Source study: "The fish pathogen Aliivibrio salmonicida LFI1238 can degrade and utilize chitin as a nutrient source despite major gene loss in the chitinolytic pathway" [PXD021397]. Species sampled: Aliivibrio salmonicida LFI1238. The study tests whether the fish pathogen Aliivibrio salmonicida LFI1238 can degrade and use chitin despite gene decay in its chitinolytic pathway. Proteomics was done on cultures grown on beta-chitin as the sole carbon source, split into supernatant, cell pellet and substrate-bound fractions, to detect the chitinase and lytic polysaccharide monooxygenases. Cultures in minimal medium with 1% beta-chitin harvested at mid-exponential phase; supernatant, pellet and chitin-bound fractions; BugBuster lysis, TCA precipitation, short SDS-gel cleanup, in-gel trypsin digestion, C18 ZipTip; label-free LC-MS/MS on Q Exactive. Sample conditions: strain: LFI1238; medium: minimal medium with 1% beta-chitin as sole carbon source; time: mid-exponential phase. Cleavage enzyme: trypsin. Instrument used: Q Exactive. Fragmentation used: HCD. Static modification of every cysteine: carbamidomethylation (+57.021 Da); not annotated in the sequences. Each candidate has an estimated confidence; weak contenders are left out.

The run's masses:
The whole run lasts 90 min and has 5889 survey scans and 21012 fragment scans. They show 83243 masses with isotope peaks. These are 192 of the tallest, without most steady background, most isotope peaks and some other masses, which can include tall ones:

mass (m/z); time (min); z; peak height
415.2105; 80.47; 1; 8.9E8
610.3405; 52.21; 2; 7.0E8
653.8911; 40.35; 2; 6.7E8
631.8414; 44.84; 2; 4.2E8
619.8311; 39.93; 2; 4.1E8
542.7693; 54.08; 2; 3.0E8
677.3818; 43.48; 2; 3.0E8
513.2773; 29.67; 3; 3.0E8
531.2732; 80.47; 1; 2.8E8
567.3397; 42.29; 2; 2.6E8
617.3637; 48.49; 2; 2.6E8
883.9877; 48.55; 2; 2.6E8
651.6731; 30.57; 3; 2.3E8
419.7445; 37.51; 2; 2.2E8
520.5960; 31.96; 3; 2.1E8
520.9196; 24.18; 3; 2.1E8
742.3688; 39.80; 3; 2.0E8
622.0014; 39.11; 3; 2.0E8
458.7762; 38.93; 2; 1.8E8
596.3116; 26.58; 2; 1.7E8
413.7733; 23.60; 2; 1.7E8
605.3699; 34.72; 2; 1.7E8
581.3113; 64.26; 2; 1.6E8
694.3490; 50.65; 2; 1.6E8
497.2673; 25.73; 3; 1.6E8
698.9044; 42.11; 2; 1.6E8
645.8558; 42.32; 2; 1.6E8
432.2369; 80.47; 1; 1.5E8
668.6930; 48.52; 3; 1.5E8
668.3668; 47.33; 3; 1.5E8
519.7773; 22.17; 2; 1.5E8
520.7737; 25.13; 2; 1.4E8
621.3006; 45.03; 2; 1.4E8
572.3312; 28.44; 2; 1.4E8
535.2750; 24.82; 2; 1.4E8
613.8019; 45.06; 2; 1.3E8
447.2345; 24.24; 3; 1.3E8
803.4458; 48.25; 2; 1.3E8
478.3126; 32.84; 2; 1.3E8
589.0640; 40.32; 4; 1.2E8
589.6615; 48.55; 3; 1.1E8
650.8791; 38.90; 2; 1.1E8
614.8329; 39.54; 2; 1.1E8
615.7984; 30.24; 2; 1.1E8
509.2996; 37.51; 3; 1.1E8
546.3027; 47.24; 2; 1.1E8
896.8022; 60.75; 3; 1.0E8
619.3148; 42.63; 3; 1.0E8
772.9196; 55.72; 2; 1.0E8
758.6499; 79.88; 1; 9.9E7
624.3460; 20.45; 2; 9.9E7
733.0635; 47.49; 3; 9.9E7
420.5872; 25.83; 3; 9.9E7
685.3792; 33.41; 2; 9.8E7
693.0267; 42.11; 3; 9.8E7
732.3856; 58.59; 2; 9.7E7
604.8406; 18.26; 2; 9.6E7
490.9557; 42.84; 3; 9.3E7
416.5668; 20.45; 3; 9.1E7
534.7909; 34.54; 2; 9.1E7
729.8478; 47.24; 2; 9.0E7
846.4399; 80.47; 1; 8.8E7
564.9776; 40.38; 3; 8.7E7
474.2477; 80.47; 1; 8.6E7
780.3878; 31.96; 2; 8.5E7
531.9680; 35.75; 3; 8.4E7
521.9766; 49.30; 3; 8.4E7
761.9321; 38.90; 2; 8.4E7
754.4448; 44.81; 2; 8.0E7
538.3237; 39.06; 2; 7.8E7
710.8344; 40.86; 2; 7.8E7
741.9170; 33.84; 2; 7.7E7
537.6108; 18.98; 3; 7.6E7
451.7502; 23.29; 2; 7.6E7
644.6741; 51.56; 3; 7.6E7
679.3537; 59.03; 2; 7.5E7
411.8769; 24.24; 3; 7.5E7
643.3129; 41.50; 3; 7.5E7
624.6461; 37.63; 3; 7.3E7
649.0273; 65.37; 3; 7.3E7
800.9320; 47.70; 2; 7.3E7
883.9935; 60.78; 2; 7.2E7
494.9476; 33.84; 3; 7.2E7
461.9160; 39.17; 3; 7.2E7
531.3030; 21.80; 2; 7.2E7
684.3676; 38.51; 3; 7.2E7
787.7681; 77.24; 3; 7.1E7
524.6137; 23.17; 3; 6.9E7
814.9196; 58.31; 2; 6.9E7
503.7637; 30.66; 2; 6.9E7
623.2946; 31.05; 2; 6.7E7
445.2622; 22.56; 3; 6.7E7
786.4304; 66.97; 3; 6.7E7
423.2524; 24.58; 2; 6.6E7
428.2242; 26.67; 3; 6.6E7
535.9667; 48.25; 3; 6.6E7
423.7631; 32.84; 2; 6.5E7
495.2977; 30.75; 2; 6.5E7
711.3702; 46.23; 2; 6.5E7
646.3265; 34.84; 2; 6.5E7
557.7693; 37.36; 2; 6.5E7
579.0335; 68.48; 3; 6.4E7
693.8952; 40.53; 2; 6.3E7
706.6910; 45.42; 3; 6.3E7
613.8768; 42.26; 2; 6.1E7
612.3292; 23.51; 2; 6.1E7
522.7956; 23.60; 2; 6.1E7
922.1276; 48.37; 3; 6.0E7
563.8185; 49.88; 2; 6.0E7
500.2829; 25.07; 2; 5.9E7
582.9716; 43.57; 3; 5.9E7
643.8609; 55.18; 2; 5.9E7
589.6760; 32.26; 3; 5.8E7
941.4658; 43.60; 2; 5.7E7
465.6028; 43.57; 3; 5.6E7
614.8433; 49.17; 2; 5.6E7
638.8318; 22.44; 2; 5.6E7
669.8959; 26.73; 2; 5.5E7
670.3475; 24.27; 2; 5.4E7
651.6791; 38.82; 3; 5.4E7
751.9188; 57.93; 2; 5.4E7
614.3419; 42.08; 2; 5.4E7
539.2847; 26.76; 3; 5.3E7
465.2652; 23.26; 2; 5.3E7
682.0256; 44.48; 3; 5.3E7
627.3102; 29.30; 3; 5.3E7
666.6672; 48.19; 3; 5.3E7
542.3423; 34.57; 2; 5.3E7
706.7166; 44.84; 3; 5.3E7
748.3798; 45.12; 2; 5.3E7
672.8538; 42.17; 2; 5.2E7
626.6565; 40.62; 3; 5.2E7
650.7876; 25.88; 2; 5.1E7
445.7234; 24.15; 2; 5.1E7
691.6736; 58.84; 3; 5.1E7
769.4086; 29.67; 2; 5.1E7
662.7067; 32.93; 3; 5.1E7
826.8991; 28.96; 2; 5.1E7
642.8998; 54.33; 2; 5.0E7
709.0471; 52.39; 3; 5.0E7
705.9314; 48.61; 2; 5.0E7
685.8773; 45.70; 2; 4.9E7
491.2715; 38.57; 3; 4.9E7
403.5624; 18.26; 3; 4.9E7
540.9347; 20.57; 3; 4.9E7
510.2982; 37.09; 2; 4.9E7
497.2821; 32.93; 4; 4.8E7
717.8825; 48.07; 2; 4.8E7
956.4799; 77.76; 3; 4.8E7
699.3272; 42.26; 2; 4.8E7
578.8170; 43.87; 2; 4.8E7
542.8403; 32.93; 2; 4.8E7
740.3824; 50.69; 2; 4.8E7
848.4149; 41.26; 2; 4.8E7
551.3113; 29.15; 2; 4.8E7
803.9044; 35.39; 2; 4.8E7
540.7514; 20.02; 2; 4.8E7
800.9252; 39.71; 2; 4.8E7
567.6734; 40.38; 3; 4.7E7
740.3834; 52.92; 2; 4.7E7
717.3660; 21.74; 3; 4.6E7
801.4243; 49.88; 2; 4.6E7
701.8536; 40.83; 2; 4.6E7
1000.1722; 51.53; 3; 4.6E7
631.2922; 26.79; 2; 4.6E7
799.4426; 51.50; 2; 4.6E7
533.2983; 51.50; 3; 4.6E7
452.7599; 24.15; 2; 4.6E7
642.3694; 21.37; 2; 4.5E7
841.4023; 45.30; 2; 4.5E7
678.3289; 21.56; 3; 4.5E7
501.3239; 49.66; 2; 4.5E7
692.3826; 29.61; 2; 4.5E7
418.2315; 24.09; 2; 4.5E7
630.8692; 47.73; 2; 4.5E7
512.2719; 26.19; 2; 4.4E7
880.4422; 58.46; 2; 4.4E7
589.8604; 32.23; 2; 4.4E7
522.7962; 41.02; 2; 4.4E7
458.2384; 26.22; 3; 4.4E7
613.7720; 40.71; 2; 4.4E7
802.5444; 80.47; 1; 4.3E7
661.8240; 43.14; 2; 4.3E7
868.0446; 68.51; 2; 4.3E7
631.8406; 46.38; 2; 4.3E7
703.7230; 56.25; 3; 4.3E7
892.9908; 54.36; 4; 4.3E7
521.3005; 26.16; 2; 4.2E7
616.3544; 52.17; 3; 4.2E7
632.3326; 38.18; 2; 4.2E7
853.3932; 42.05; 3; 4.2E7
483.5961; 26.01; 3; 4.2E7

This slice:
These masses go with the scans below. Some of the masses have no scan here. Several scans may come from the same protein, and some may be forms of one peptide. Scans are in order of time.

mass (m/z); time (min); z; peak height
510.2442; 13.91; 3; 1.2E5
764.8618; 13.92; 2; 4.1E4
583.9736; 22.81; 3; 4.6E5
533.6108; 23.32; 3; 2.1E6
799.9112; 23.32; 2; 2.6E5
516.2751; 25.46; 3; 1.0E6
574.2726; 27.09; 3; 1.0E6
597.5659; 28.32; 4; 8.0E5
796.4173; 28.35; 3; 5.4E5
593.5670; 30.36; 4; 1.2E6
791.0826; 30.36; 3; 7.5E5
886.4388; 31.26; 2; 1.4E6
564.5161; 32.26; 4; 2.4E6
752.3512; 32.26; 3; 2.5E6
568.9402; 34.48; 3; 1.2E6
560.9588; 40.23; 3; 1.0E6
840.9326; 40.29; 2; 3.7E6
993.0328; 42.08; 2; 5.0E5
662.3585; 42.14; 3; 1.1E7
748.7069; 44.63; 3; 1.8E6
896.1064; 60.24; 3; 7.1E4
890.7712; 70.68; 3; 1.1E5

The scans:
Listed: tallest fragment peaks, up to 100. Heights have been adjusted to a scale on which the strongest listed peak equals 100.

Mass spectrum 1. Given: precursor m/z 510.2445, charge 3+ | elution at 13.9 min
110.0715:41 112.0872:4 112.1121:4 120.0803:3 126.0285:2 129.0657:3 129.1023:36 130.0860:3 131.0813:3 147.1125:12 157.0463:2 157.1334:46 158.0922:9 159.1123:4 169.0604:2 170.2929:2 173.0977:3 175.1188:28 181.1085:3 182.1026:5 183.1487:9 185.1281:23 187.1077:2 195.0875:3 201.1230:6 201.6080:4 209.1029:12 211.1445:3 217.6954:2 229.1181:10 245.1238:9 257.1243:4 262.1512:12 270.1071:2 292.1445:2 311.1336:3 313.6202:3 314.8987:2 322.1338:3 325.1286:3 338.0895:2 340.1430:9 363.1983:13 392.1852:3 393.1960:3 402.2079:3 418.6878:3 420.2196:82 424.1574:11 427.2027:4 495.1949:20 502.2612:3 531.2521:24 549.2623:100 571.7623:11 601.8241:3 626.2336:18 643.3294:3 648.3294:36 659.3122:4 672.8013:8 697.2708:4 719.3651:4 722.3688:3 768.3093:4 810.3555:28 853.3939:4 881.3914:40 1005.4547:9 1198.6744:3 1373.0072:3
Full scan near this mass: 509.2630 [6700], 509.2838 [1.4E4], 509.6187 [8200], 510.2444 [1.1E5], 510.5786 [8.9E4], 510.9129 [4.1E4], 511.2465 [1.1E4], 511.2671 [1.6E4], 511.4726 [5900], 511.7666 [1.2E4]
Proposed peptide: ALMAHGNDAVEGTSR
P(correct): 99%
Assigned peaks: 549.2623 y5; 420.2196 y4; 157.1334 a2; 110.0715 Imm-H; 881.3914 b9; 648.3294 y6; 175.1188 y1; 810.3555 b8; 531.2521 y5-H2O; 185.1281 b2; 363.1983 y3; 262.1512 y2; 209.1029 int. AH; 424.1574 int. HGND; 571.7623 y11²⁺; 229.1181 int. VE; 158.0922 y1-NH3; 340.1430 int. MAH; 245.1238 y2-NH3; 1005.4547 y10; 672.8013 y13²⁺; 201.1230 int. VE-CO; 182.1026 y3²⁺; 853.3939 a9; 719.3651 y7; 112.0872 Imm-R-NH3; 201.6080 y4-H2O²⁺; 173.0977 y3-H2O²⁺; 181.1085 int. AH-CO; 402.2079 y4-H2O; 195.0875 int. HG

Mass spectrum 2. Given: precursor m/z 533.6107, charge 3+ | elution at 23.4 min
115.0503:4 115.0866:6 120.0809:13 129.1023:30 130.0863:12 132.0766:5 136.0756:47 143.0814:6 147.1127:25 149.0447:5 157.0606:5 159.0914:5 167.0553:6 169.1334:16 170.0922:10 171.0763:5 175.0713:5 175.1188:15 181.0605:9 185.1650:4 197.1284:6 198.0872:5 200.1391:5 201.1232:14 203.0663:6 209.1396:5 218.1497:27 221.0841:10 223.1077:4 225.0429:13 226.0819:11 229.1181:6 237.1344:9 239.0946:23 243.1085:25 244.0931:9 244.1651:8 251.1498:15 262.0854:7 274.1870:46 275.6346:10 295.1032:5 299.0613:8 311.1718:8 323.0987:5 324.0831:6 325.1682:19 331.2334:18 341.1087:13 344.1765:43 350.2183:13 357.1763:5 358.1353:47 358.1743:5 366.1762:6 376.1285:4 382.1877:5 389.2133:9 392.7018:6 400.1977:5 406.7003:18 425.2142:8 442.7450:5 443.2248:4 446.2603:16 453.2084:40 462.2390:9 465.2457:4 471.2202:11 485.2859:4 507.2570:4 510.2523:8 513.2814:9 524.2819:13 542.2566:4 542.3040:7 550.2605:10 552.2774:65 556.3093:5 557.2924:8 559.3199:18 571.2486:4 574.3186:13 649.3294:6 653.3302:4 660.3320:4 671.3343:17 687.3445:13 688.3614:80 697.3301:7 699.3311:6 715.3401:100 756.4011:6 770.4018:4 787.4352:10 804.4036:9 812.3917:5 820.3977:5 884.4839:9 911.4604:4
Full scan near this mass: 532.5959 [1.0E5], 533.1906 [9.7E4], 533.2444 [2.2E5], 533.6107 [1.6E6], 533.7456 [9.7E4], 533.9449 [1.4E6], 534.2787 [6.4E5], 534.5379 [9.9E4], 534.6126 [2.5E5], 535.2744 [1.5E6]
Proposed peptide: SDIHVYPVNQDIAK
P(correct): 99%
Assigned peaks: 715.3401 b6; 688.3614 y6; 552.2774 b5; 136.0756 Imm-Y; 358.1353 int. NQD; 453.2084 b4; 129.1023 y1-H2O; 218.1497 y2; 147.1127 y1; 243.1085 int. NQ; 331.2334 y3; 406.7003 b7²⁺; 671.3343 y6-NH3; 169.1334 int. PV-CO; 446.2603 y4; 251.1498 int. IH; 201.1232 y2-NH3; 574.3186 y5; 524.2819 y9²⁺; 687.3445 a6; 350.2183 int. IHV; 130.0863 y1-NH3; 471.2202 int. NQDI; 787.4352 y7; 237.1344 int. HV; 244.0931 int. QD; 513.2814 int. IHVY; 884.4839 y8; 425.2142 a4; 557.2924 y5-NH3; 311.1718 int. PVN; 697.3301 b6-H2O; 366.1762 int. DIH; 197.1284 int. PV; 203.0663 b2; 756.4011 y13²⁺; 229.1181 int. DI; 357.1763 int. QDI; 200.1391 y2-H2O; 358.1743 b6²⁺; 556.3093 y5-H2O; 209.1396 int. HV-CO; 400.1977 int. HVY; 442.7450 y8²⁺; 175.0713 a2; 812.3917 b7; 911.4604 b8; 770.4018 y7-NH3; 465.2457 int. DIHV

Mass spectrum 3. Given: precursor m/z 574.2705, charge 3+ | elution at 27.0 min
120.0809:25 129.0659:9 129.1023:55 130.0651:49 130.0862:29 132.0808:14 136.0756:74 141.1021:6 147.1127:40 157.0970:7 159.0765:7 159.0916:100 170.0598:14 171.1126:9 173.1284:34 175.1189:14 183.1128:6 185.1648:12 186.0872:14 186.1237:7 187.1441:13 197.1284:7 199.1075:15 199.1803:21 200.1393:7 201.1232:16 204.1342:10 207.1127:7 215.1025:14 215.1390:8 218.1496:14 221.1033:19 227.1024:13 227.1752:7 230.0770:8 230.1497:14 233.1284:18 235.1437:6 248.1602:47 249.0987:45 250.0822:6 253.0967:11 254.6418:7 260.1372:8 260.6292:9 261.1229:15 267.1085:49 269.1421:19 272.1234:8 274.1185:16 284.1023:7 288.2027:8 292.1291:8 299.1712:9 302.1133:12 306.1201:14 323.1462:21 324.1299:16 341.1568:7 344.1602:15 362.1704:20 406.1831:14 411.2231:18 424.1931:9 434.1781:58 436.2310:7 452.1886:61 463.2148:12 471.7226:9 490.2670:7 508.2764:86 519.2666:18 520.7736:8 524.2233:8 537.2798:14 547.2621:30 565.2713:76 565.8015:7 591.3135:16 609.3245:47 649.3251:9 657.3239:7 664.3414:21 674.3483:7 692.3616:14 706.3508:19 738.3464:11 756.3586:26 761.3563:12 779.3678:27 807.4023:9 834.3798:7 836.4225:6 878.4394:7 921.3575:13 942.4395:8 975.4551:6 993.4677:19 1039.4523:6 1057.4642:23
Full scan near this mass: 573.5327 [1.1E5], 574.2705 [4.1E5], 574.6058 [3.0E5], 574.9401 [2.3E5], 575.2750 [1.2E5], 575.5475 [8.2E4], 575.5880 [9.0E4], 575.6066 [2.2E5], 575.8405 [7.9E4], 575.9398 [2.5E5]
Proposed peptide: EHGQIVDWM(+15.99)TPYTK
P(correct): 99%
Assigned peaks: 159.0916 Imm-W; 508.2764 y4; 565.2713 b5; 136.0756 Imm-Y; 452.1886 b4; 434.1781 b4-H2O; 129.1023 y1-H2O; 267.1085 b2; 609.3245 y5; 248.1602 y2; 249.0987 b2-H2O; 147.1127 y1; 547.2621 b5-H2O; 130.0862 y1-NH3; 779.3678 b7; 756.3586 y6; 1057.4642 y8; 323.1462 int. HGQ; 664.3414 b6; 362.1704 int. TPY; 993.4677 y8-CH4SO; 233.1284 int. PY-CO; 411.2231 y3; 274.1185 int. DW-CO; 591.3135 y5-H2O; 324.1299 b3; 344.1602 int. TPY-H2O; 261.1229 int. PY; 199.1075 int. TP; 186.0872 int. GQ; 215.1025 int. VD; 230.1497 y2-H2O; 537.2798 a5; 306.1201 b3-H2O; 692.3616 y6-CH4SO; 463.2148 int. TPYT; 761.3563 b7-H2O; 302.1133 int. DW; 738.3464 y6-H2O; 424.1931 a4; 299.1712 int. GQI; 171.1126 int. TP-CO; 471.7226 y7²⁺; 942.4395 y7; 878.4394 y7-CH4SO; 436.2310 int. HGQI; 490.2670 y4-H2O; 254.6418 y4²⁺; 1039.4523 y8-H2O

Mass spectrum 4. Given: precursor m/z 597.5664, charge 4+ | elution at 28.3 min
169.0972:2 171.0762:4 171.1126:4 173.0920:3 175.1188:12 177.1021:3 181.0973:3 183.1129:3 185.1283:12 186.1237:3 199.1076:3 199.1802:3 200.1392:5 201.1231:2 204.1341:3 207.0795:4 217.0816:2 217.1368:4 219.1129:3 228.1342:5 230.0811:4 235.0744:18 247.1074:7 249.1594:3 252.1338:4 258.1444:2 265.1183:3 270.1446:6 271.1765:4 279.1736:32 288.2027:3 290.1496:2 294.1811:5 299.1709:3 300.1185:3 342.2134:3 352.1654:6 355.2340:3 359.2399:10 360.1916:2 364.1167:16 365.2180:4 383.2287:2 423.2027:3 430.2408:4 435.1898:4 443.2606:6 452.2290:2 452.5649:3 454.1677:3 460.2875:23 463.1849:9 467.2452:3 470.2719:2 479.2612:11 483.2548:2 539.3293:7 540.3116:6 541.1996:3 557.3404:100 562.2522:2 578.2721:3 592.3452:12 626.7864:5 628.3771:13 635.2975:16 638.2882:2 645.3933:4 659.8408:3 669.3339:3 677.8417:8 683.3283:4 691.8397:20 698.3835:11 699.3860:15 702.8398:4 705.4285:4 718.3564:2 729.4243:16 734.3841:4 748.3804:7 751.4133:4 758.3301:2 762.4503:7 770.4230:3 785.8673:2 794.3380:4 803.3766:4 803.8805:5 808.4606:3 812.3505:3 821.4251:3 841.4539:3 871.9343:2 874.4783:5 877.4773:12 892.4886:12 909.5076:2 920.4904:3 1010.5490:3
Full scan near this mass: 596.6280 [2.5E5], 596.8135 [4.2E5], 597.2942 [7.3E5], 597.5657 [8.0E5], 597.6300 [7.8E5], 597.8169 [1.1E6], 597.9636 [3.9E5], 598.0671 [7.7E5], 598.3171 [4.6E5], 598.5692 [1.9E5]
Proposed peptide: M(+15.99)SEVVDKHNVNILYTAPTAIR
P(correct): 99%
Assigned peaks: 557.3404 y5; 279.1736 y5²⁺; 460.2875 y4; 691.8397 b12²⁺; 235.0744 b2; 364.1167 b3; 635.2975 b11²⁺; 729.4243 y7; 628.3771 y6; 892.4886 y8; 175.1188 y1; 185.1283 int. AI; 359.2399 y3; 463.1849 b4; 748.3804 b13²⁺; 247.1074 int. YT-H2O; 539.3293 y5-H2O; 270.1446 int. TAP; 443.2606 y4-NH3; 540.3116 y5-NH3; 228.1342 int. NI; 200.1392 int. NI-CO; 626.7864 b11-NH3²⁺; 874.4783 y8-H2O; 171.1126 int. PT-CO; 683.3283 b12-NH3²⁺; 171.0762 b2-CH4SO; 271.1765 y2-NH3; 365.2180 y7²⁺; 207.0795 a2; 252.1338 int. TAP-H2O; 435.1898 a4; 288.2027 y2; 578.2721 b10²⁺; 300.1185 b3-CH4SO; 181.0973 int. PT-H2O; 173.0920 int. TA; 342.2134 y3-NH3; 199.1076 int. PT; 265.1183 int. YT; 169.0972 int. AP; 562.2522 b5; 383.2287 int. PTAI; 217.0816 int. SE

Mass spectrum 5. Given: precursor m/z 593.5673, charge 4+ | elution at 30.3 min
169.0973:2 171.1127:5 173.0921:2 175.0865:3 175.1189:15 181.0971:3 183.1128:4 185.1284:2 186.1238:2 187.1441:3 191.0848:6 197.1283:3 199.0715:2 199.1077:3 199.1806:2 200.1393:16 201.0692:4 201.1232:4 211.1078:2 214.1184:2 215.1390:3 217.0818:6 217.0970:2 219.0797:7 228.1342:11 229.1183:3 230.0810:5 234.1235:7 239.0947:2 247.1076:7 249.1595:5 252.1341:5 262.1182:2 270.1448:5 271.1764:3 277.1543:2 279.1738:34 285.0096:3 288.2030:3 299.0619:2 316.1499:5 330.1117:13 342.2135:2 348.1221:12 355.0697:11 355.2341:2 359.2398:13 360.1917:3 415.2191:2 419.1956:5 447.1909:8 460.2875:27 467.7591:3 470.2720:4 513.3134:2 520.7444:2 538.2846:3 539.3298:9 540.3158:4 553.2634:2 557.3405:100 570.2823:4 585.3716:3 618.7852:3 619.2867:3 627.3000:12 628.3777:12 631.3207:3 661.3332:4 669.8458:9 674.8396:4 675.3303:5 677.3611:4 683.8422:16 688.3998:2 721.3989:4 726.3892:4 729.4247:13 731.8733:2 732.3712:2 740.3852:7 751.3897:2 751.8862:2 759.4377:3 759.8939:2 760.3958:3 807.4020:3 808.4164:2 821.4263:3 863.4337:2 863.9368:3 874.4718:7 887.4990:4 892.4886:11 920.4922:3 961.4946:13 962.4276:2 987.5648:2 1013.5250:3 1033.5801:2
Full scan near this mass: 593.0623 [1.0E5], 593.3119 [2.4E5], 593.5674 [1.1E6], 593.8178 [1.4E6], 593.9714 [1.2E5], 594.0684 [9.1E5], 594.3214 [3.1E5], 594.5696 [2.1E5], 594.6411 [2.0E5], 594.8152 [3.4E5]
Compared with scan 4, this peptide measures about 16.00 Da lighter. Recurring here: that scan's y2, y3, y4, y5, y5²⁺, y6, y7 and y8. Shifted by that mass, divided by the ion's charge: that scan's b2 to 219.0797, b3 to 348.1221, b4 to 447.1909, b10²⁺ to 570.2823, b11²⁺ to 627.3000.
Proposed peptide: MSEVVDKHNVNILYTAPTAIR
P(correct): 99%
Assigned peaks: 557.3405 y5; 279.1738 y5²⁺; 460.2875 y4; 683.8422 b12²⁺; 200.1393 int. NI-CO; 175.1189 y1; 330.1117 b3-H2O; 729.4247 y7; 359.2398 y3; 348.1221 b3; 627.3000 b11²⁺; 628.3777 y6; 892.4886 y8; 228.1342 int. NI; 539.3298 y5-H2O; 447.1909 b4; 874.4718 y8-H2O; 740.3852 b13²⁺; 219.0797 b2; 217.0818 int. SE; 191.0848 a2; 316.1499 int. SEV; 249.1595 int. LY-CO; 270.1448 int. TAP; 675.3303 b12-NH3²⁺; 419.1956 a4; 171.1127 int. PT-CO; 252.1341 int. TAP-H2O; 201.0692 b2-H2O; 540.3158 y5-NH3; 674.8396 b12-H2O²⁺; 570.2823 b10²⁺; 201.1232 int. EV-CO; 199.1077 int. PT; 619.2867 b11-NH3²⁺ iso1; 618.7852 b11-NH3²⁺; 271.1764 y2-NH3; 863.9368 b15-H2O²⁺ iso1; 288.2030 y2; 181.0971 int. PT-H2O; 229.1183 int. EV; 186.1238 int. NV-CO; 169.0973 int. AP; 520.7444 b9²⁺; 173.0921 int. TA; 342.2135 y3-NH3; 211.1078 int. EV-H2O; 863.4337 b15-H2O²⁺; 732.3712 b13-NH3²⁺ iso1; 185.1284 int. AI; 415.2191 int. SEVV; 731.8733 b13-NH3²⁺; 214.1184 int. NV; 277.1543 int. LY; 199.0715 int. SE-H2O; 987.5648 y9-H2O

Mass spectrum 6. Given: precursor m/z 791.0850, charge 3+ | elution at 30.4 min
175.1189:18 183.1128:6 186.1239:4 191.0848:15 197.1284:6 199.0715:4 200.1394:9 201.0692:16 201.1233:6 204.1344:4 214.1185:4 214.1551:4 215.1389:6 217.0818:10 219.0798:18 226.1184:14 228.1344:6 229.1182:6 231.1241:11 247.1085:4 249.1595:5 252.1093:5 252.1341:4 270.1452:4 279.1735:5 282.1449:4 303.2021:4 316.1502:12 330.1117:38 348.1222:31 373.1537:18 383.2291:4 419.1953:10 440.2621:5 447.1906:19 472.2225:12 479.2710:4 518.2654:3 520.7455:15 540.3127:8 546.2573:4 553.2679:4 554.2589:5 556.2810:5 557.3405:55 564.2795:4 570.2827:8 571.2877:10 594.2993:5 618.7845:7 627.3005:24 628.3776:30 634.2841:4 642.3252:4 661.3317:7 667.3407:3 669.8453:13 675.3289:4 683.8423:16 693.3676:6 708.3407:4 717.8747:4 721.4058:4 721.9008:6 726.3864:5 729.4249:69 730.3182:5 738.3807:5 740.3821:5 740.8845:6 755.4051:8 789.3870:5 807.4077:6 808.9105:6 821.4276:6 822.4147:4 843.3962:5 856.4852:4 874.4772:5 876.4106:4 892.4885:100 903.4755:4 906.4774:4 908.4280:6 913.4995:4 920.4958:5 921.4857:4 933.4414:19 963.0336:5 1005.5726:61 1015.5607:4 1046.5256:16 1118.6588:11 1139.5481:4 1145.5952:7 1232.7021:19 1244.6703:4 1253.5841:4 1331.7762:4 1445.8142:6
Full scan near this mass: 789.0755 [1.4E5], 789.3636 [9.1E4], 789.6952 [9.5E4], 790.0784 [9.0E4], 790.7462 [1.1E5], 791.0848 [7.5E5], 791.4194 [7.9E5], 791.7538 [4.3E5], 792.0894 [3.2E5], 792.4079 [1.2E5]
Same neutral mass as scan 5, in a different charge state and at about the same time. The peaks in common include scan 5's b12²⁺, b13²⁺, y1, y5, y5²⁺, y6, y7 and y8.
Proposed peptide: MSEVVDKHNVNILYTAPTAIR
P(correct): 99%
Assigned peaks: 892.4885 y8; 729.4249 y7; 1005.5726 y9; 557.3405 y5; 330.1117 b3-H2O; 348.1222 b3; 628.3776 y6; 627.3005 b11²⁺; 447.1906 b4; 1232.7021 y11; 175.1189 y1; 219.0798 b2; 683.8423 b12²⁺; 201.0692 b2-H2O; 520.7455 b9²⁺; 191.0848 a2; 316.1502 int. SEV; 1118.6588 y10; 419.1953 a4; 217.0818 int. SE; 200.1394 int. NI-CO; 540.3127 y5-NH3; 570.2827 b10²⁺; 618.7845 b11-NH3²⁺; 1445.8142 y13; 908.4280 b8-H2O; 201.1233 int. EV-CO; 229.1182 int. EV; 228.1344 int. NI; 740.8845 b13²⁺ iso1; 279.1735 y5²⁺; 740.3821 b13²⁺; 789.3870 b7; 963.0336 y17²⁺; 874.4772 y8-H2O; 252.1093 int. HN; 270.1452 int. TAP; 546.2573 b5; 186.1239 int. NV-CO; 214.1185 int. NV; 199.0715 int. SE-H2O; 675.3289 b12-NH3²⁺; 1331.7762 y12; 913.4995 y16²⁺; 1139.5481 b10; 252.1341 int. TAP-H2O; 1253.5841 b11; 383.2291 int. PTAI; 479.2710 int. KHNV; 518.2654 a5
Probable co-eluting peptide: LTNNQLAPQM(+15.99)VVIGSGEYHVGK (3+), giving 204.1344 y2; 215.1389 b2; 303.2021 y3; 440.2621 y4; 571.2877 b5; 755.4051 b7; 933.4414 y9; 1046.5256 y10; 1145.5952 y11; 1244.6703 y12

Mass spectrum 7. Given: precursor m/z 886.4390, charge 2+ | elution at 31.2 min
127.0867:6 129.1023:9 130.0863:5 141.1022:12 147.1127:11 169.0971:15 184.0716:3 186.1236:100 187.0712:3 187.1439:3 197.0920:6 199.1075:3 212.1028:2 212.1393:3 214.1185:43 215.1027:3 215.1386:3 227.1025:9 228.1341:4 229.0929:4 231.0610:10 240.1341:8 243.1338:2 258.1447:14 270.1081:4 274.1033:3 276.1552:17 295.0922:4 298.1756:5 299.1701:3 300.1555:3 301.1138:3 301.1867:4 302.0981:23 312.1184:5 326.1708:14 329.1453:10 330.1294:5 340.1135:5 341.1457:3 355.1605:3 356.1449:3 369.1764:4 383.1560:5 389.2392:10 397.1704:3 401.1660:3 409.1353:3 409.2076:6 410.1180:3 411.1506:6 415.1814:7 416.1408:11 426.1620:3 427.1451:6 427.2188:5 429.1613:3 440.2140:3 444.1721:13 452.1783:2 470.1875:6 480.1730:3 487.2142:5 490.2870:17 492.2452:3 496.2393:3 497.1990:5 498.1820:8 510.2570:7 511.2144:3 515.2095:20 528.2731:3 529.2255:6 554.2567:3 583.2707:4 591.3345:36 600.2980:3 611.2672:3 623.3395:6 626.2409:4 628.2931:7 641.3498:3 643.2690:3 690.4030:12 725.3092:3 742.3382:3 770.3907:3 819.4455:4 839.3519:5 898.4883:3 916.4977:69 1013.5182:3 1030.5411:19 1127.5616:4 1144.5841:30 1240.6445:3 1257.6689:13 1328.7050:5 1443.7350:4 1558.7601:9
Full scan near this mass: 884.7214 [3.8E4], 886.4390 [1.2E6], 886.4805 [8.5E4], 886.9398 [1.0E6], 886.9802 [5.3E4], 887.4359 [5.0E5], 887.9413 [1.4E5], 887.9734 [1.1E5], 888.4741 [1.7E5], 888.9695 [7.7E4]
Proposed peptide: NVDDALNNPEVTTIEK
P(correct): 99%
Assigned peaks: 186.1236 a2; 916.4977 y8; 214.1185 b2; 591.3345 y5; 1144.5841 y10; 302.0981 int. DDA; 515.2095 b5; 1030.5411 y9; 490.2870 y4; 276.1552 y2; 258.1447 y2-H2O; 326.1708 int. PEV; 1257.6689 y11; 444.1721 b4; 690.4030 y6; 147.1127 y1; 389.2392 y3; 231.0610 int. DD; 329.1453 b3; 227.1025 int. PE; 1558.7601 y14; 129.1023 y1-H2O; 498.1820 b5-NH3; 628.2931 b6; 415.1814 int. DDAL; 197.0920 b2-NH3; 427.1451 b4-NH3; 487.2142 a5; 1328.7050 y12; 427.2188 int. PEVT; 312.1184 b3-NH3; 330.1294 int. VDD; 130.0863 y1-NH3; 839.3519 b8-NH3; 497.1990 b5-H2O; 1443.7350 y13; 229.0929 int. NN; 1127.5616 y10-NH3; 228.1341 int. LN; 819.4455 y7; 440.2140 int. NPEV; 426.1620 b4-H2O; 1013.5182 y9-NH3; 215.1386 int. TI; 187.0712 int. DA; 611.2672 b6-NH3; 641.3498 int. PEVTTI; 401.1660 int. VDDA; 341.1457 int. NPE; 199.1075 int. PE-CO; 187.1439 int. TI-CO; 215.1027 int. VD; 742.3382 b7; 898.4883 y8-H2O; 299.1701 int. ALN; 600.2980 a6; 300.1555 int. DAL; 725.3092 b7-NH3; 1240.6445 y11-NH3; 243.1338 int. IE; 212.1028 int. NP

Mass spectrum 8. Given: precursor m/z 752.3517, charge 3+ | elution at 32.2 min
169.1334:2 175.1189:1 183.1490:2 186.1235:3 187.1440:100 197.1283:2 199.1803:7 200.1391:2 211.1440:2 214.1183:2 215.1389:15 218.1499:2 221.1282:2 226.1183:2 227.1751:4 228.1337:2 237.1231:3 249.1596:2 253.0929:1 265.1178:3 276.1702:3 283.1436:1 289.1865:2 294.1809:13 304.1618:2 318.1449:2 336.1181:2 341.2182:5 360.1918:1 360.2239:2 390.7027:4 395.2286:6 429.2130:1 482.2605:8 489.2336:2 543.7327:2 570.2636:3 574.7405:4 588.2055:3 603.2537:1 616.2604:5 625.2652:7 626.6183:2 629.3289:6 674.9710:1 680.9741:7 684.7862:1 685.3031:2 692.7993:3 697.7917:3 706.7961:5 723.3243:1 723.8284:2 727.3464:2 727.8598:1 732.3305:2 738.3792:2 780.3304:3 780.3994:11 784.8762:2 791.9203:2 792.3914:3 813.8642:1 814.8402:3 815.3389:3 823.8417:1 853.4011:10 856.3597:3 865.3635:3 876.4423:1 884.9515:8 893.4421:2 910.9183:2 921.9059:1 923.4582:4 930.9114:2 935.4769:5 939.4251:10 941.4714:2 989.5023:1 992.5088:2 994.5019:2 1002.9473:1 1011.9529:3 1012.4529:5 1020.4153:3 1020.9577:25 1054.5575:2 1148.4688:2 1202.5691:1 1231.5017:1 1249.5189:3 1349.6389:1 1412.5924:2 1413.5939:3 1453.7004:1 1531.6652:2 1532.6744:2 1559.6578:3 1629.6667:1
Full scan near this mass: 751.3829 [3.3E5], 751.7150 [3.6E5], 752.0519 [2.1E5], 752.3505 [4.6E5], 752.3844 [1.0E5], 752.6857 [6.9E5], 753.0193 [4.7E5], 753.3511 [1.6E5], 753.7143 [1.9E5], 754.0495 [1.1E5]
Proposed peptide: TIYGDHDRFEQTYFSTFK
P(correct): 99%
Assigned peaks: 187.1440 a2; 1020.9577 y16²⁺; 215.1389 b2; 294.1809 y2; 939.4251 y15²⁺; 853.4011 y13²⁺; 482.2605 y4; 680.9741 y16³⁺; 629.3289 y5; 395.2286 y3; 1012.4529 y16-NH3²⁺; 792.3914 y6; 237.1231 int. TY-CO; 1011.9529 y16-H2O²⁺; 276.1702 y2-H2O; 265.1178 int. TY; 893.4421 y7; 910.9183 y14²⁺; 930.9114 b15²⁺; 197.1283 b2-H2O; 784.8762 y12²⁺; 336.1181 int. YGD; 723.8284 b12-H2O²⁺ iso1; 732.3305 b12²⁺; 626.6183 y15³⁺; 723.3243 b12-H2O²⁺; 921.9059 b15-H2O²⁺; 360.1918 b3-H2O; 253.0929 int. DH; 813.8642 b13²⁺; 1453.7004 y11
Probable co-eluting peptide: IINVGSVVGTM(+15.99)GNAGQTNYAAAK (3+), giving 218.1499 y2; 227.1751 b2; 289.1865 y3; 341.2182 b3; 360.2239 y4; 738.3792 y7; 923.4582 y9

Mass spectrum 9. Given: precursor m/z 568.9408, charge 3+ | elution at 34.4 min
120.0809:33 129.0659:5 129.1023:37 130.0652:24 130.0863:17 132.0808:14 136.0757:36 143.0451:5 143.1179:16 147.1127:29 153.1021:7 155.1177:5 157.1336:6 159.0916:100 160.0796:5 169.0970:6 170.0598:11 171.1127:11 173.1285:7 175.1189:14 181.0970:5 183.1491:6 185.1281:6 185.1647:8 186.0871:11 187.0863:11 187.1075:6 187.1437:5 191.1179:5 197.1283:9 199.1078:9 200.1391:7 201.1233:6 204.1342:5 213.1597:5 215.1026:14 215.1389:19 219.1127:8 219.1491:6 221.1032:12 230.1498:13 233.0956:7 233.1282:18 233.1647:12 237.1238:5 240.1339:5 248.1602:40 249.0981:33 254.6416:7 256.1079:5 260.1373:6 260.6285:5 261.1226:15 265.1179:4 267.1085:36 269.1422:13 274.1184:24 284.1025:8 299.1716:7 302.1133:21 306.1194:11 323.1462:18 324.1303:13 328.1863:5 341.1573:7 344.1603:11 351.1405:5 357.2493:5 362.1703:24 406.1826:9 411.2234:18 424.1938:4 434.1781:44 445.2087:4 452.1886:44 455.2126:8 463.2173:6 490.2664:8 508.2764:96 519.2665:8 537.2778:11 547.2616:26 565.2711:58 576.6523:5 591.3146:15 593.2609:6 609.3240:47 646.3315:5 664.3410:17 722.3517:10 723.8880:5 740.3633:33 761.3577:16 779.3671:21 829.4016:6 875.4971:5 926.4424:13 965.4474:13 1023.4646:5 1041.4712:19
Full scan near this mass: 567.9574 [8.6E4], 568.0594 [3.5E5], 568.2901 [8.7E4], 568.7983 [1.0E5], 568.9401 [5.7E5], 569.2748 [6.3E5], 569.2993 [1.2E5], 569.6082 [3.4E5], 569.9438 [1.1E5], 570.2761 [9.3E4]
Against scan 3, this peptide measures about 15.99 Da lighter. Recurring here: scan 3's b6, b7, y1, y2, y3, y4, y4²⁺ and y5. Moved by the same mass: scan 3's y6 to 740.3633, y7 to 926.4424, y8 to 1041.4712.
Proposed peptide: EHGQIVDWMTPYTK
P(correct): 99%
Assigned peaks: 159.0916 Imm-W; 508.2764 y4; 565.2711 b5; 609.3240 y5; 434.1781 b4-H2O; 452.1886 b4; 248.1602 y2; 129.1023 y1-H2O; 136.0757 Imm-Y; 267.1085 b2; 249.0981 b2-H2O; 740.3633 y6; 147.1127 y1; 547.2616 b5-H2O; 362.1703 y6-NH3²⁺; 274.1184 int. DW-CO; 779.3671 b7; 302.1133 int. DW; 1041.4712 y8; 411.2234 y3; 233.1282 int. PY-CO; 323.1462 int. HGQ; 130.0863 y1-NH3; 664.3410 b6; 761.3577 b7-H2O; 591.3146 y5-H2O; 261.1226 int. PY; 215.1026 int. VD; 965.4474 b8; 324.1303 b3; 230.1498 y2-H2O; 926.4424 y7; 306.1194 b3-H2O; 171.1127 int. TP-CO; 537.2778 a5; 186.0871 int. GQ; 722.3517 y6-H2O; 199.1078 int. TP; 490.2664 y4-H2O; 455.2126 y7-NH3²⁺; 185.1647 int. IV-CO; 299.1716 int. GQI; 254.6416 y4²⁺; 233.0956 int. MT; 463.2173 int. TPYT; 187.1075 int. VD-CO; 1023.4646 y8-H2O; 237.1238 int. YT-CO; 328.1863 int. IVD; 213.1597 int. IV; 181.0970 int. TP-H2O; 646.3315 b6-H2O; 265.1179 int. YT; 424.1938 a4

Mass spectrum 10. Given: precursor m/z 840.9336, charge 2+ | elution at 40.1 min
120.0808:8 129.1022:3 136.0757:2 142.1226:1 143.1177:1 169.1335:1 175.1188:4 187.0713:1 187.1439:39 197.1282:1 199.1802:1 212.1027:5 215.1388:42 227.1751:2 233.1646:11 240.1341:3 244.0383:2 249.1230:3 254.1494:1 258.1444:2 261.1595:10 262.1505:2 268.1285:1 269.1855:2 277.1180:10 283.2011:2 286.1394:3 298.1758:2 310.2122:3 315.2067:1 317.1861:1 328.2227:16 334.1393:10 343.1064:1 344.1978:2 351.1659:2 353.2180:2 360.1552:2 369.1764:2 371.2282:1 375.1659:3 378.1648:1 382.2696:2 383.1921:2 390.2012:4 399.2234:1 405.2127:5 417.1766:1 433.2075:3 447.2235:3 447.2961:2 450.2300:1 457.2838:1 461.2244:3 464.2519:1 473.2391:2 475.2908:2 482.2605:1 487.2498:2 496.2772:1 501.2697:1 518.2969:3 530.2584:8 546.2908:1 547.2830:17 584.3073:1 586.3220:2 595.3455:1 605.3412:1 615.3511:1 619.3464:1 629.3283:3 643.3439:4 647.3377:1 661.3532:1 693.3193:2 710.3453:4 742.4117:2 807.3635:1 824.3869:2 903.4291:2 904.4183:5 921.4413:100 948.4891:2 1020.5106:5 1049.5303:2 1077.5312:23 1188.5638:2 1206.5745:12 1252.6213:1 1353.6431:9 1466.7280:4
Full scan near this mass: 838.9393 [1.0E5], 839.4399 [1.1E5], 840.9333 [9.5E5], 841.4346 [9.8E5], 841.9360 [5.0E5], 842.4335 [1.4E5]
Proposed peptide: TILFEGVPNYPSTSR
P(correct): 99%
Assigned peaks: 921.4413 y8; 215.1388 b2; 187.1439 a2; 1077.5312 y10; 547.2830 y5; 328.2227 b3; 1206.5745 y11; 233.1646 int. LF-CO; 277.1180 int. FE; 261.1595 int. LF; 334.1393 int. FEG; 1353.6431 y12; 120.0808 Imm-F; 530.2584 y5-NH3; 212.1027 int. PN; 1020.5106 y9; 904.4183 y8-NH3; 643.3439 b6-H2O; 390.2012 int. LFE; 175.1188 y1; 710.3453 y6; 1466.7280 y13; 447.2235 int. LFEG; 310.2122 b3-H2O; 375.1659 int. PNY; 249.1230 int. FE-CO; 461.2244 y8²⁺; 286.1394 int. EGV; 433.2075 y4-NH3; 227.1751 int. IL; 903.4291 y8-H2O; 475.2908 b4; 824.3869 y7; 742.4117 b7-H2O; 262.1505 y2; 586.3220 b5-H2O; 136.0757 Imm-Y; 447.2961 a4; 383.1921 int. EGVP; 1188.5638 y11-H2O; 693.3193 y6-NH3; 661.3532 b6; 187.0713 int. EG; 268.1285 int. EGV-H2O; 197.1282 b2-H2O; 199.1802 int. IL-CO; 807.3635 y7-NH3; 450.2300 y4; 457.2838 b4-H2O; 254.1494 int. GVP

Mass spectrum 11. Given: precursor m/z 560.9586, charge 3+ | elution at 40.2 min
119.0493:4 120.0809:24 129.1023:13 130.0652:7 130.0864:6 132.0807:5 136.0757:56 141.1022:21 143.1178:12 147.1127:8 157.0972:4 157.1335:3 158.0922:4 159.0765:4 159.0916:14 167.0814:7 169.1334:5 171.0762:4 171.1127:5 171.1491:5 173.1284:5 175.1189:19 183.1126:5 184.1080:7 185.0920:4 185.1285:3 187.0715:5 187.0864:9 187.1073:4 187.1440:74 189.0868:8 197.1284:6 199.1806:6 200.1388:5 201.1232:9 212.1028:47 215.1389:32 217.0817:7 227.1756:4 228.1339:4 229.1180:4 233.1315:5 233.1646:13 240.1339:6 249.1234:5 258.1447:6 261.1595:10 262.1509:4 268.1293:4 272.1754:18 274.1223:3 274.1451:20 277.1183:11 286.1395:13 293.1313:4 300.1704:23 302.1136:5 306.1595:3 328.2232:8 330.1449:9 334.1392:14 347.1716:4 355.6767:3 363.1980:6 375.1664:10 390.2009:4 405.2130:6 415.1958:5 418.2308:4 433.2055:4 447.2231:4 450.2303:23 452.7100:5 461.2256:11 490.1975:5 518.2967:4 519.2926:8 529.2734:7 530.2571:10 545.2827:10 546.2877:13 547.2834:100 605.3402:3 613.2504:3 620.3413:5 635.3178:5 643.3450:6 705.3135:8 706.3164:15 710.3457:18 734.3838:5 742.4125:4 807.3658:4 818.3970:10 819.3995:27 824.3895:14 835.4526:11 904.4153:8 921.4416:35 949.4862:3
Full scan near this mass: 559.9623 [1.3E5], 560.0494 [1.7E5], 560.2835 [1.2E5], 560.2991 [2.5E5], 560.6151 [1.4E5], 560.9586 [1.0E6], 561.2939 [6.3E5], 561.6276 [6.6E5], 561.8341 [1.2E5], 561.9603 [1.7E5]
The same neutral mass as scan 10, in a different charge state and at about the same time. Recurring here: that scan's y1, y2, y4, y5, y6, y7, y8 and y8²⁺.
Proposed peptide: TILFEGVPNYPSTSR
P(correct): 99%
Assigned peaks: 547.2834 y5; 187.1440 a2; 136.0757 Imm-Y; 212.1028 int. PN; 921.4416 y8; 215.1389 b2; 120.0809 Imm-F; 450.2303 y4; 274.1451 y5²⁺; 175.1189 y1; 710.3457 y6; 334.1392 int. FEG; 824.3895 y7; 286.1395 int. EGV; 233.1646 int. LF-CO; 129.1023 int. GV-CO; 277.1183 int. FE; 461.2256 y8²⁺; 530.2571 y5-NH3; 375.1664 int. PNY; 261.1595 int. LF; 328.2232 b3; 189.0868 int. ST; 904.4153 y8-NH3; 167.0814 int. PS-H2O; 529.2734 y5-H2O; 184.1080 int. PN-CO; 643.3450 b6-H2O; 363.1980 y3; 197.1284 b2-H2O; 199.1806 int. IL-CO; 249.1234 int. FE-CO; 187.0715 int. EG; 452.7100 y8-NH3²⁺; 433.2055 y4-NH3; 227.1756 int. IL; 447.2231 int. LFEG; 268.1293 int. EGV-H2O; 185.0920 int. PS; 159.0765 int. EG-CO; 807.3658 y7-NH3; 157.0972 int. GV; 390.2009 int. LFE; 171.0762 int. ST-H2O; 742.4125 b7-H2O; 262.1509 y2; 158.0922 y1-NH3; 355.6767 y6²⁺

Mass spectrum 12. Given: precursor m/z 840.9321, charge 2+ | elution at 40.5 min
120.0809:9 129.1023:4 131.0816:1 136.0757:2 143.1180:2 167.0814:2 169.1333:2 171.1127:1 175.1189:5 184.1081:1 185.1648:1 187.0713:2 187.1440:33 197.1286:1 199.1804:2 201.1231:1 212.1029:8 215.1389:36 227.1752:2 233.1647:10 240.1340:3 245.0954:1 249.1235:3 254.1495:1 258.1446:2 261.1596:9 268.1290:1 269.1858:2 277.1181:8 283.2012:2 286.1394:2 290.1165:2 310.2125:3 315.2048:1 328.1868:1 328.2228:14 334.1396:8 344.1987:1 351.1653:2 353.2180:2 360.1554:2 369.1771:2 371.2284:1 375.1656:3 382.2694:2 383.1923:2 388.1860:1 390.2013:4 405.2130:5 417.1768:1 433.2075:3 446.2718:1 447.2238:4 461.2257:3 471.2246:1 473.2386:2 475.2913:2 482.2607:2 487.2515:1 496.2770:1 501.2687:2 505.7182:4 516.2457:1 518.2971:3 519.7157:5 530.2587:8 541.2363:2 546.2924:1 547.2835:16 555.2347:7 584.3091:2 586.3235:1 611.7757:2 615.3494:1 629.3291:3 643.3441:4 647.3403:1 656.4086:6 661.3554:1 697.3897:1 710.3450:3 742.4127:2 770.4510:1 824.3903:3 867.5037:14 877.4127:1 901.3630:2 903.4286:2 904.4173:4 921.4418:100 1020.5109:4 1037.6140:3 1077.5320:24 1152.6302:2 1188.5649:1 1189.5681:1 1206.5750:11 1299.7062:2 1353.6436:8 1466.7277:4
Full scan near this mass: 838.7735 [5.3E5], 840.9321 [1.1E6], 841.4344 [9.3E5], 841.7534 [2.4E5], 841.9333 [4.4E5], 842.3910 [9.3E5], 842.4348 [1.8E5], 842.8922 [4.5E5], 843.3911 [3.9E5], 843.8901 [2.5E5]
The same precursor as scan 10 and at about the same time. The peaks in common include that scan's y7, y8, y8²⁺, y9, y10, y11, y12 and y13.
Proposed peptide: TILFEGVPNYPSTSR
P(correct): 99%
Assigned peaks: 921.4418 y8; 215.1389 b2; 187.1440 a2; 1077.5320 y10; 547.2835 y5; 328.2228 b3; 1206.5750 y11; 233.1647 int. LF-CO; 261.1596 int. LF; 120.0809 Imm-F; 334.1396 int. FEG; 277.1181 int. FE; 1353.6436 y12; 530.2587 y5-NH3; 212.1029 int. PN; 175.1189 y1; 643.3441 b6-H2O; 904.4173 y8-NH3; 1020.5109 y9; 1466.7277 y13; 390.2013 int. LFE; 447.2238 int. LFEG; 375.1656 int. PNY; 249.1235 int. FE-CO; 461.2257 y8²⁺; 310.2125 b3-H2O; 710.3450 y6; 433.2075 y4-NH3; 824.3903 y7; 383.1923 int. EGVP; 286.1394 int. EGV; 227.1752 int. IL; 903.4286 y8-H2O; 475.2913 b4; 136.0757 Imm-Y; 199.1804 int. IL-CO; 742.4127 b7-H2O; 187.0713 int. EG; 197.1286 b2-H2O; 184.1081 int. PN-CO; 268.1290 int. EGV-H2O; 1189.5681 y11-H2O iso1; 254.1495 int. GVP; 661.3554 b6; 586.3235 b5-H2O; 1188.5649 y11-H2O

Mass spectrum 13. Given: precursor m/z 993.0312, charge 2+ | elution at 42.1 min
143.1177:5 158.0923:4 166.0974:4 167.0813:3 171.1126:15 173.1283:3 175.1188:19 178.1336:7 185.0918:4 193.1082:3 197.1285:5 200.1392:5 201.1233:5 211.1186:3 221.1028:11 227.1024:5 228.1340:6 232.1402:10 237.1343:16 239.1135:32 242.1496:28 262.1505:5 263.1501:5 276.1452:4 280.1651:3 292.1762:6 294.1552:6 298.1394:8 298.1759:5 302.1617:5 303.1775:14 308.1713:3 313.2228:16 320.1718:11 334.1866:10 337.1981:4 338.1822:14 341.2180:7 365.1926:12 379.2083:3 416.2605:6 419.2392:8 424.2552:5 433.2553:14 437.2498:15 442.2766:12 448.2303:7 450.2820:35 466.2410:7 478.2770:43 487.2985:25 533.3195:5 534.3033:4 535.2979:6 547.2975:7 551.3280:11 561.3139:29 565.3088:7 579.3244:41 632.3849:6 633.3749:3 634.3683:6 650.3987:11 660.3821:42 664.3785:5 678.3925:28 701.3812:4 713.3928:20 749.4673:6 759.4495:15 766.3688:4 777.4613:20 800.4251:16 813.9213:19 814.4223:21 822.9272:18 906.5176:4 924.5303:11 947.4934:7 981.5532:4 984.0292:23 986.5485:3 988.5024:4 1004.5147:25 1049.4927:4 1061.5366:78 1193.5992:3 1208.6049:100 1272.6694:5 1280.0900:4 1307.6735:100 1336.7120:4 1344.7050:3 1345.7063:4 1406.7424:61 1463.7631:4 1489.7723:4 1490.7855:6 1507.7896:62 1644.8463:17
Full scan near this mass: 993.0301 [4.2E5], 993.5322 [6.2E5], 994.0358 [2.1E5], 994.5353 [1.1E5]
Proposed peptide: IGAVHTVVFGGFSPEALAGR
P(correct): 99%
Assigned peaks: 1307.6735 y13; 1208.6049 y12; 1061.5366 y11; 1507.7896 y15; 1406.7424 y14; 478.2770 b5; 660.3821 b7-H2O; 579.3244 b6; 450.2820 a5; 239.1135 int. HT; 561.3139 b6-H2O; 678.3925 b7; 242.1496 b3; 1004.5147 y10; 487.2985 y5; 984.0292 parent-H2O²⁺; 814.4223 y16-H2O²⁺ iso1; 713.3928 y7; 777.4613 b8; 175.1188 y1; 813.9213 y16-H2O²⁺; 822.9272 y16²⁺; 1644.8463 y16; 237.1343 int. VH; 800.4251 y8; 313.2228 a4; 437.2498 int. VHTV; 171.1126 b2; 759.4495 b8-H2O; 338.1822 int. VHT; 303.1775 y3; 365.1926 int. GAVH; 924.5303 b9; 650.3987 a7; 320.1718 int. VHT-H2O; 221.1028 int. HT-H2O; 551.3280 a6; 232.1402 y2; 298.1394 int. PEA; 341.2180 b4; 947.4934 y9; 228.1340 int. GAV; 1490.7855 y15-H2O iso1; 749.4673 a8; 416.2605 y4; 227.1024 int. PE; 143.1177 a2; 201.1233 int. TV; 1272.6694 b13; 981.5532 b10; 1489.7723 y15-H2O; 906.5176 b9-H2O; 185.0918 int. SP; 158.0923 y1-NH3; 167.0813 int. SP-H2O; 308.1713 int. AVH; 211.1186 int. HT-CO; 173.1283 int. TV-CO

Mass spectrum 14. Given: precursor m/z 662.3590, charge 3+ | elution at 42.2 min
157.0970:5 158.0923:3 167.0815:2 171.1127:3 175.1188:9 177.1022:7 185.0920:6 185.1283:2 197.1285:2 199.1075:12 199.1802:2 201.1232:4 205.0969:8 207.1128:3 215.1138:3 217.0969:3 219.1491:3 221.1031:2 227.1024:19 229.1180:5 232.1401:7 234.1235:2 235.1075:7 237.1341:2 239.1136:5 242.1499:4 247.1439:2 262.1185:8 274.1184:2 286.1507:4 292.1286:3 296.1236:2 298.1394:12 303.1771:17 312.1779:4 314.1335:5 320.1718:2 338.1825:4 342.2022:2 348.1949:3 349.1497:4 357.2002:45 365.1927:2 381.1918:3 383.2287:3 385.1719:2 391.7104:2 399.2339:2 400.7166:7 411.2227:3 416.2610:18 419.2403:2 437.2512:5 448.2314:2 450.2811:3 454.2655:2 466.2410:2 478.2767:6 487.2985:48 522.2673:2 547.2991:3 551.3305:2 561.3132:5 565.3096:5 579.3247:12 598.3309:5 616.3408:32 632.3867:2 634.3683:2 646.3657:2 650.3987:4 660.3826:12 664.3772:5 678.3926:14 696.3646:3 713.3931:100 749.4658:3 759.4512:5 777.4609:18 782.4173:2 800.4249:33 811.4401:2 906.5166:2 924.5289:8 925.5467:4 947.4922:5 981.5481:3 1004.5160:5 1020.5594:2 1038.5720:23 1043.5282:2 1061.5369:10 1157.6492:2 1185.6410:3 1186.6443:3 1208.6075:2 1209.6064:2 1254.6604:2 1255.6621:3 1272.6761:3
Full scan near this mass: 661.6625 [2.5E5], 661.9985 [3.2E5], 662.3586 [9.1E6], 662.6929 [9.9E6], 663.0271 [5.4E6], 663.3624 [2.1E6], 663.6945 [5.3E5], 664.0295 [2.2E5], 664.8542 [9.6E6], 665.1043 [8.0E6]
Same neutral mass as scan 13, in a different charge state and at about the same time. The peaks in common include that scan's y4, y5, y7, y8, y9, y10, y11 and y12.
Proposed peptide: IGAVHTVVFGGFSPEALAGR
P(correct): 99%
Assigned peaks: 713.3931 y7; 487.2985 y5; 357.2002 y7²⁺; 800.4249 y8; 616.3408 y6; 1038.5720 b11; 227.1024 int. PE; 777.4609 b8; 416.2610 y4; 303.1771 y3; 678.3926 b7; 660.3826 b7-H2O; 298.1394 int. PEA; 579.3247 b6; 199.1075 int. PE-CO; 1061.5369 y11; 175.1188 y1; 262.1185 int. FGG; 205.0969 int. FG; 924.5289 b9; 177.1022 int. FG-CO; 232.1401 y2; 400.7166 y8²⁺; 235.1075 int. FS; 478.2767 b5; 185.0920 int. SP; 1004.5160 y10; 759.4512 b8-H2O; 598.3309 y6-H2O; 239.1136 int. HT; 947.4922 y9; 157.0970 int. SP-CO; 314.1335 int. SPE; 561.3132 b6-H2O; 437.2512 int. VHTV; 201.1232 int. TV; 349.1497 int. GGFS; 650.3987 a7; 286.1507 y3-NH3; 242.1499 b3; 338.1825 int. VHT; 981.5481 b10; 1272.6761 b13; 171.1127 b2; 292.1286 int. GFS; 1186.6443 b12 iso1; 411.2227 int. PEAL; 450.2811 a5; 158.0923 y1-NH3; 1185.6410 b12; 219.1491 int. VF-CO; 348.1949 y7-H2O²⁺; 696.3646 y7-NH3; 215.1138 y2-NH3; 749.4658 a8; 207.1128 int. FS-CO; 217.0969 int. FS-H2O; 1255.6621 b13-H2O iso1; 1254.6604 b13-H2O; 391.7104 y8-H2O²⁺; 906.5166 b9-H2O; 1020.5594 b11-H2O; 296.1236 int. SPE-H2O; 385.1719 int. SPEA; 551.3305 a6; 247.1439 int. VF; 1157.6492 a12; 320.1718 int. VHT-H2O; 1043.5282 y11-H2O; 365.1927 int. GAVH; 782.4173 y8-H2O; 221.1031 int. HT-H2O; 1209.6064 y12 iso1; 185.1283 int. AL; 522.2673 y11-H2O²⁺; 1208.6075 y12; 167.0815 int. SP-H2O; 237.1341 int. VH; 274.1184 int. GFS-H2O; 399.2339 y4-NH3

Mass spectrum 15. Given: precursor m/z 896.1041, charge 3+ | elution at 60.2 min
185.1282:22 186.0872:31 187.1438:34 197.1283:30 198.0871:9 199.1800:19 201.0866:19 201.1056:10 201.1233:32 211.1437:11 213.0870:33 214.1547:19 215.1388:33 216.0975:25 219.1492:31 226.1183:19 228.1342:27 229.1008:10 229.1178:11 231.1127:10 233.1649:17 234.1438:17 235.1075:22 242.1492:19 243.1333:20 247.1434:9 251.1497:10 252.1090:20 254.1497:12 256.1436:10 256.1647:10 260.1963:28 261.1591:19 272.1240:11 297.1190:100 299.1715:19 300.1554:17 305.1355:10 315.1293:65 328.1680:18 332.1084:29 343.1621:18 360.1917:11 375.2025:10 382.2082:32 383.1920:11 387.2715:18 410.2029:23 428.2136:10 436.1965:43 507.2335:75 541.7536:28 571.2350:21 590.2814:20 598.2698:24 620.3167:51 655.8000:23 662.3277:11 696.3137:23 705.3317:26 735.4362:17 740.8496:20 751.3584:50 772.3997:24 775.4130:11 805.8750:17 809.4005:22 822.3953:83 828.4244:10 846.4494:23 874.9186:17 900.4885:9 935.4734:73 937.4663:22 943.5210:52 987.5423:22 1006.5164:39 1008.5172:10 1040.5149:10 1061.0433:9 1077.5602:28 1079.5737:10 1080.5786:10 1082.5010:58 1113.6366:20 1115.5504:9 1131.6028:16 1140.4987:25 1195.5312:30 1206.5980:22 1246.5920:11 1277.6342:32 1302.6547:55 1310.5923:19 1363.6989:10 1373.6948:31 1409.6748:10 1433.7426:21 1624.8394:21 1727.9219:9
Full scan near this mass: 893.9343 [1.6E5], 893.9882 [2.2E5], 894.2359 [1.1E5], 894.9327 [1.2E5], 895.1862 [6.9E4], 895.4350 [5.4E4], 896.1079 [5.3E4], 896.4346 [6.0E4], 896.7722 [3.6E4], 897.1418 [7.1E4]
Proposed peptide: KGDVVCIYM(+15.99)PMVAEAAIAMLACTR
P(correct): 99%
Assigned peaks: 822.3953 y7; 507.2335 y4; 935.4734 b8; 1082.5010 b9; 620.3167 y5; 751.3584 y6; 436.1965 y3; 1006.5164 y9; 1277.6342 y12; 382.2082 b4-H2O; 1077.5602 y10; 541.7536 b9²⁺; 705.3317 b12²⁺; 772.3997 b7; 655.8000 b11²⁺; 1206.5980 y11; 590.2814 b10²⁺; 740.8496 b13²⁺; 1310.5923 b11; 343.1621 int. AEAA; 328.1680 int. PMV; 300.1554 int. VAE; 272.1240 int. GDV; 1246.5920 b11-CH4SO; 383.1920 b4-NH3; 256.1647 int. AAI; 1115.5504 b10-CH4SO
Probable co-eluting peptide: EGQILFTYLHLAPDFPQTEDLIK (3+), giving 260.1963 y2; 315.1293 b3; 428.2136 b4; 1302.6547 y11; 1373.6948 y12

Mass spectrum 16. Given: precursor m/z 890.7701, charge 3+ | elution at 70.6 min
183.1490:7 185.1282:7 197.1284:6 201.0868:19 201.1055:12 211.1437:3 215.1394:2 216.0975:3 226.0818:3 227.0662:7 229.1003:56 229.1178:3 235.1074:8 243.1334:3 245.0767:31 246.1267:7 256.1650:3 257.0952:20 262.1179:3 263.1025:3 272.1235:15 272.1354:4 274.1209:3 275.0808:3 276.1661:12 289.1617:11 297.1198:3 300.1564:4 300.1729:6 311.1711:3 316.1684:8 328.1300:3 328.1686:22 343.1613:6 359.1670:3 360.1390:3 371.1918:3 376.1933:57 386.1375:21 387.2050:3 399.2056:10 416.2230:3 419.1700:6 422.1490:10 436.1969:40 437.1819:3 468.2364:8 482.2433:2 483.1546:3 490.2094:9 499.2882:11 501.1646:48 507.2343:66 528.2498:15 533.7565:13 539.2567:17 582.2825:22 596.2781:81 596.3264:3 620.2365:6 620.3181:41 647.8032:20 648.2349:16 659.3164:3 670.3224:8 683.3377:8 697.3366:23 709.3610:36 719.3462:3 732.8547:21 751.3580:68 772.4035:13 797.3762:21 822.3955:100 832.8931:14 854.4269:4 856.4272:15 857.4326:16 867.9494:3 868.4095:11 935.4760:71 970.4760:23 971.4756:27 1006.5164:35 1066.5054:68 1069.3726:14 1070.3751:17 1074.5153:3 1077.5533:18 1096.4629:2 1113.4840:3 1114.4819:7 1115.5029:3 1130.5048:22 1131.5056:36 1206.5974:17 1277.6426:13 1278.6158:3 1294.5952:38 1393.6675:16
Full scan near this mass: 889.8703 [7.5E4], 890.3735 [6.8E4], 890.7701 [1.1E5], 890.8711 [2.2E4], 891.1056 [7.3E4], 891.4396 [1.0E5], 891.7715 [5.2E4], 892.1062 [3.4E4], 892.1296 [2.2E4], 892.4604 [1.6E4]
Against scan 15, this peptide measures about 16.00 Da lighter. Shared peaks include scan 15's y4, y5, y6, y7, y9, y10, y11 and y12. Moved by the same mass, divided by the ion's charge: scan 15's b9 to 1066.5054, b9²⁺ to 533.7565, b10²⁺ to 582.2825, b11 to 1294.5952, b11²⁺ to 647.8032.
Proposed peptide: KGDVVCIYMPMVAEAAIAMLACTR
P(correct): 99%
Assigned peaks: 822.3955 y7; 751.3580 y6; 1066.5054 b9; 507.2343 y4; 229.1003 int. MP; 620.3181 y5; 436.1969 y3; 1294.5952 b11; 1006.5164 y9; 697.3366 b12²⁺; 582.2825 b10²⁺; 328.1686 int. PMV; 732.8547 b13²⁺; 797.3762 b14²⁺; 647.8032 b11²⁺; 201.0868 int. AE; 1077.5533 y10; 1206.5974 y11; 1393.6675 b12; 528.2498 int. PMVAE; 272.1235 int. GDV; 832.8931 b15²⁺; 1277.6426 y12; 772.4035 b7; 533.7565 b9²⁺; 276.1661 y2; 201.1055 int. MP-CO; 868.4095 b16²⁺; 499.2882 b5; 399.2056 int. PMVA; 490.2094 y4-NH3; 316.1684 int. IAM; 468.2364 b8²⁺; 246.1267 int. CI-CO; 185.1282 int. AI; 419.1700 y3-NH3; 343.1613 int. AEAA; 300.1564 int. VAE; 256.1650 int. AAI; 274.1209 int. CI; 437.1819 int. CIY; 387.2050 int. AIAM; 659.3164 b6; 371.1918 int. GDVV; 360.1390 int. MPM

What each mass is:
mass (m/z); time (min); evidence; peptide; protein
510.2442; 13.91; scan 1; ALMAHGNDAVEGTSR; acs
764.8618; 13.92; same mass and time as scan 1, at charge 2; ALMAHGNDAVEGTSR; acs
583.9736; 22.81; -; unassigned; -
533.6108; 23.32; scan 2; SDIHVYPVNQDIAK; acs
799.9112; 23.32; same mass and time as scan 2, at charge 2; SDIHVYPVNQDIAK; acs
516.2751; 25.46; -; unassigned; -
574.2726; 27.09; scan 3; EHGQIVDWM(+15.99)TPYTK; acs
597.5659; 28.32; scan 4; M(+15.99)SEVVDKHNVNILYTAPTAIR; acs
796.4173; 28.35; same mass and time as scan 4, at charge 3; M(+15.99)SEVVDKHNVNILYTAPTAIR; acs
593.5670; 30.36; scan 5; MSEVVDKHNVNILYTAPTAIR; acs
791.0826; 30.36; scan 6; MSEVVDKHNVNILYTAPTAIR; acs
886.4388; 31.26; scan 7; NVDDALNNPEVTTIEK; acs
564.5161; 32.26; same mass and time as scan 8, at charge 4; TIYGDHDRFEQTYFSTFK; acs
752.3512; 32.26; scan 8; TIYGDHDRFEQTYFSTFK; acs
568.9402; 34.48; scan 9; EHGQIVDWMTPYTK; acs
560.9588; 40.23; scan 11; TILFEGVPNYPSTSR; acs
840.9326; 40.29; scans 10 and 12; TILFEGVPNYPSTSR; acs
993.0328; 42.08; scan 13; IGAVHTVVFGGFSPEALAGR; acs
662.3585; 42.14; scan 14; IGAVHTVVFGGFSPEALAGR; acs
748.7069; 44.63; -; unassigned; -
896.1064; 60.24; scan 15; KGDVVCIYM(+15.99)PMVAEAAIAMLACTR; acs
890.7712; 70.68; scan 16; KGDVVCIYMPMVAEAAIAMLACTR; acs

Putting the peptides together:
- Scans 1, 2, 3, 4, 5, 6, 7, 8, 9, 10, 11, 12, 13, 14, 15 and 16: 9 peptides of Acetyl-coenzyme A synthetase (acs, B6EN99). These scans cover residues 2-15, 41-54, 131-174, 201-216, 327-377 and 476-493 of its 649 residues.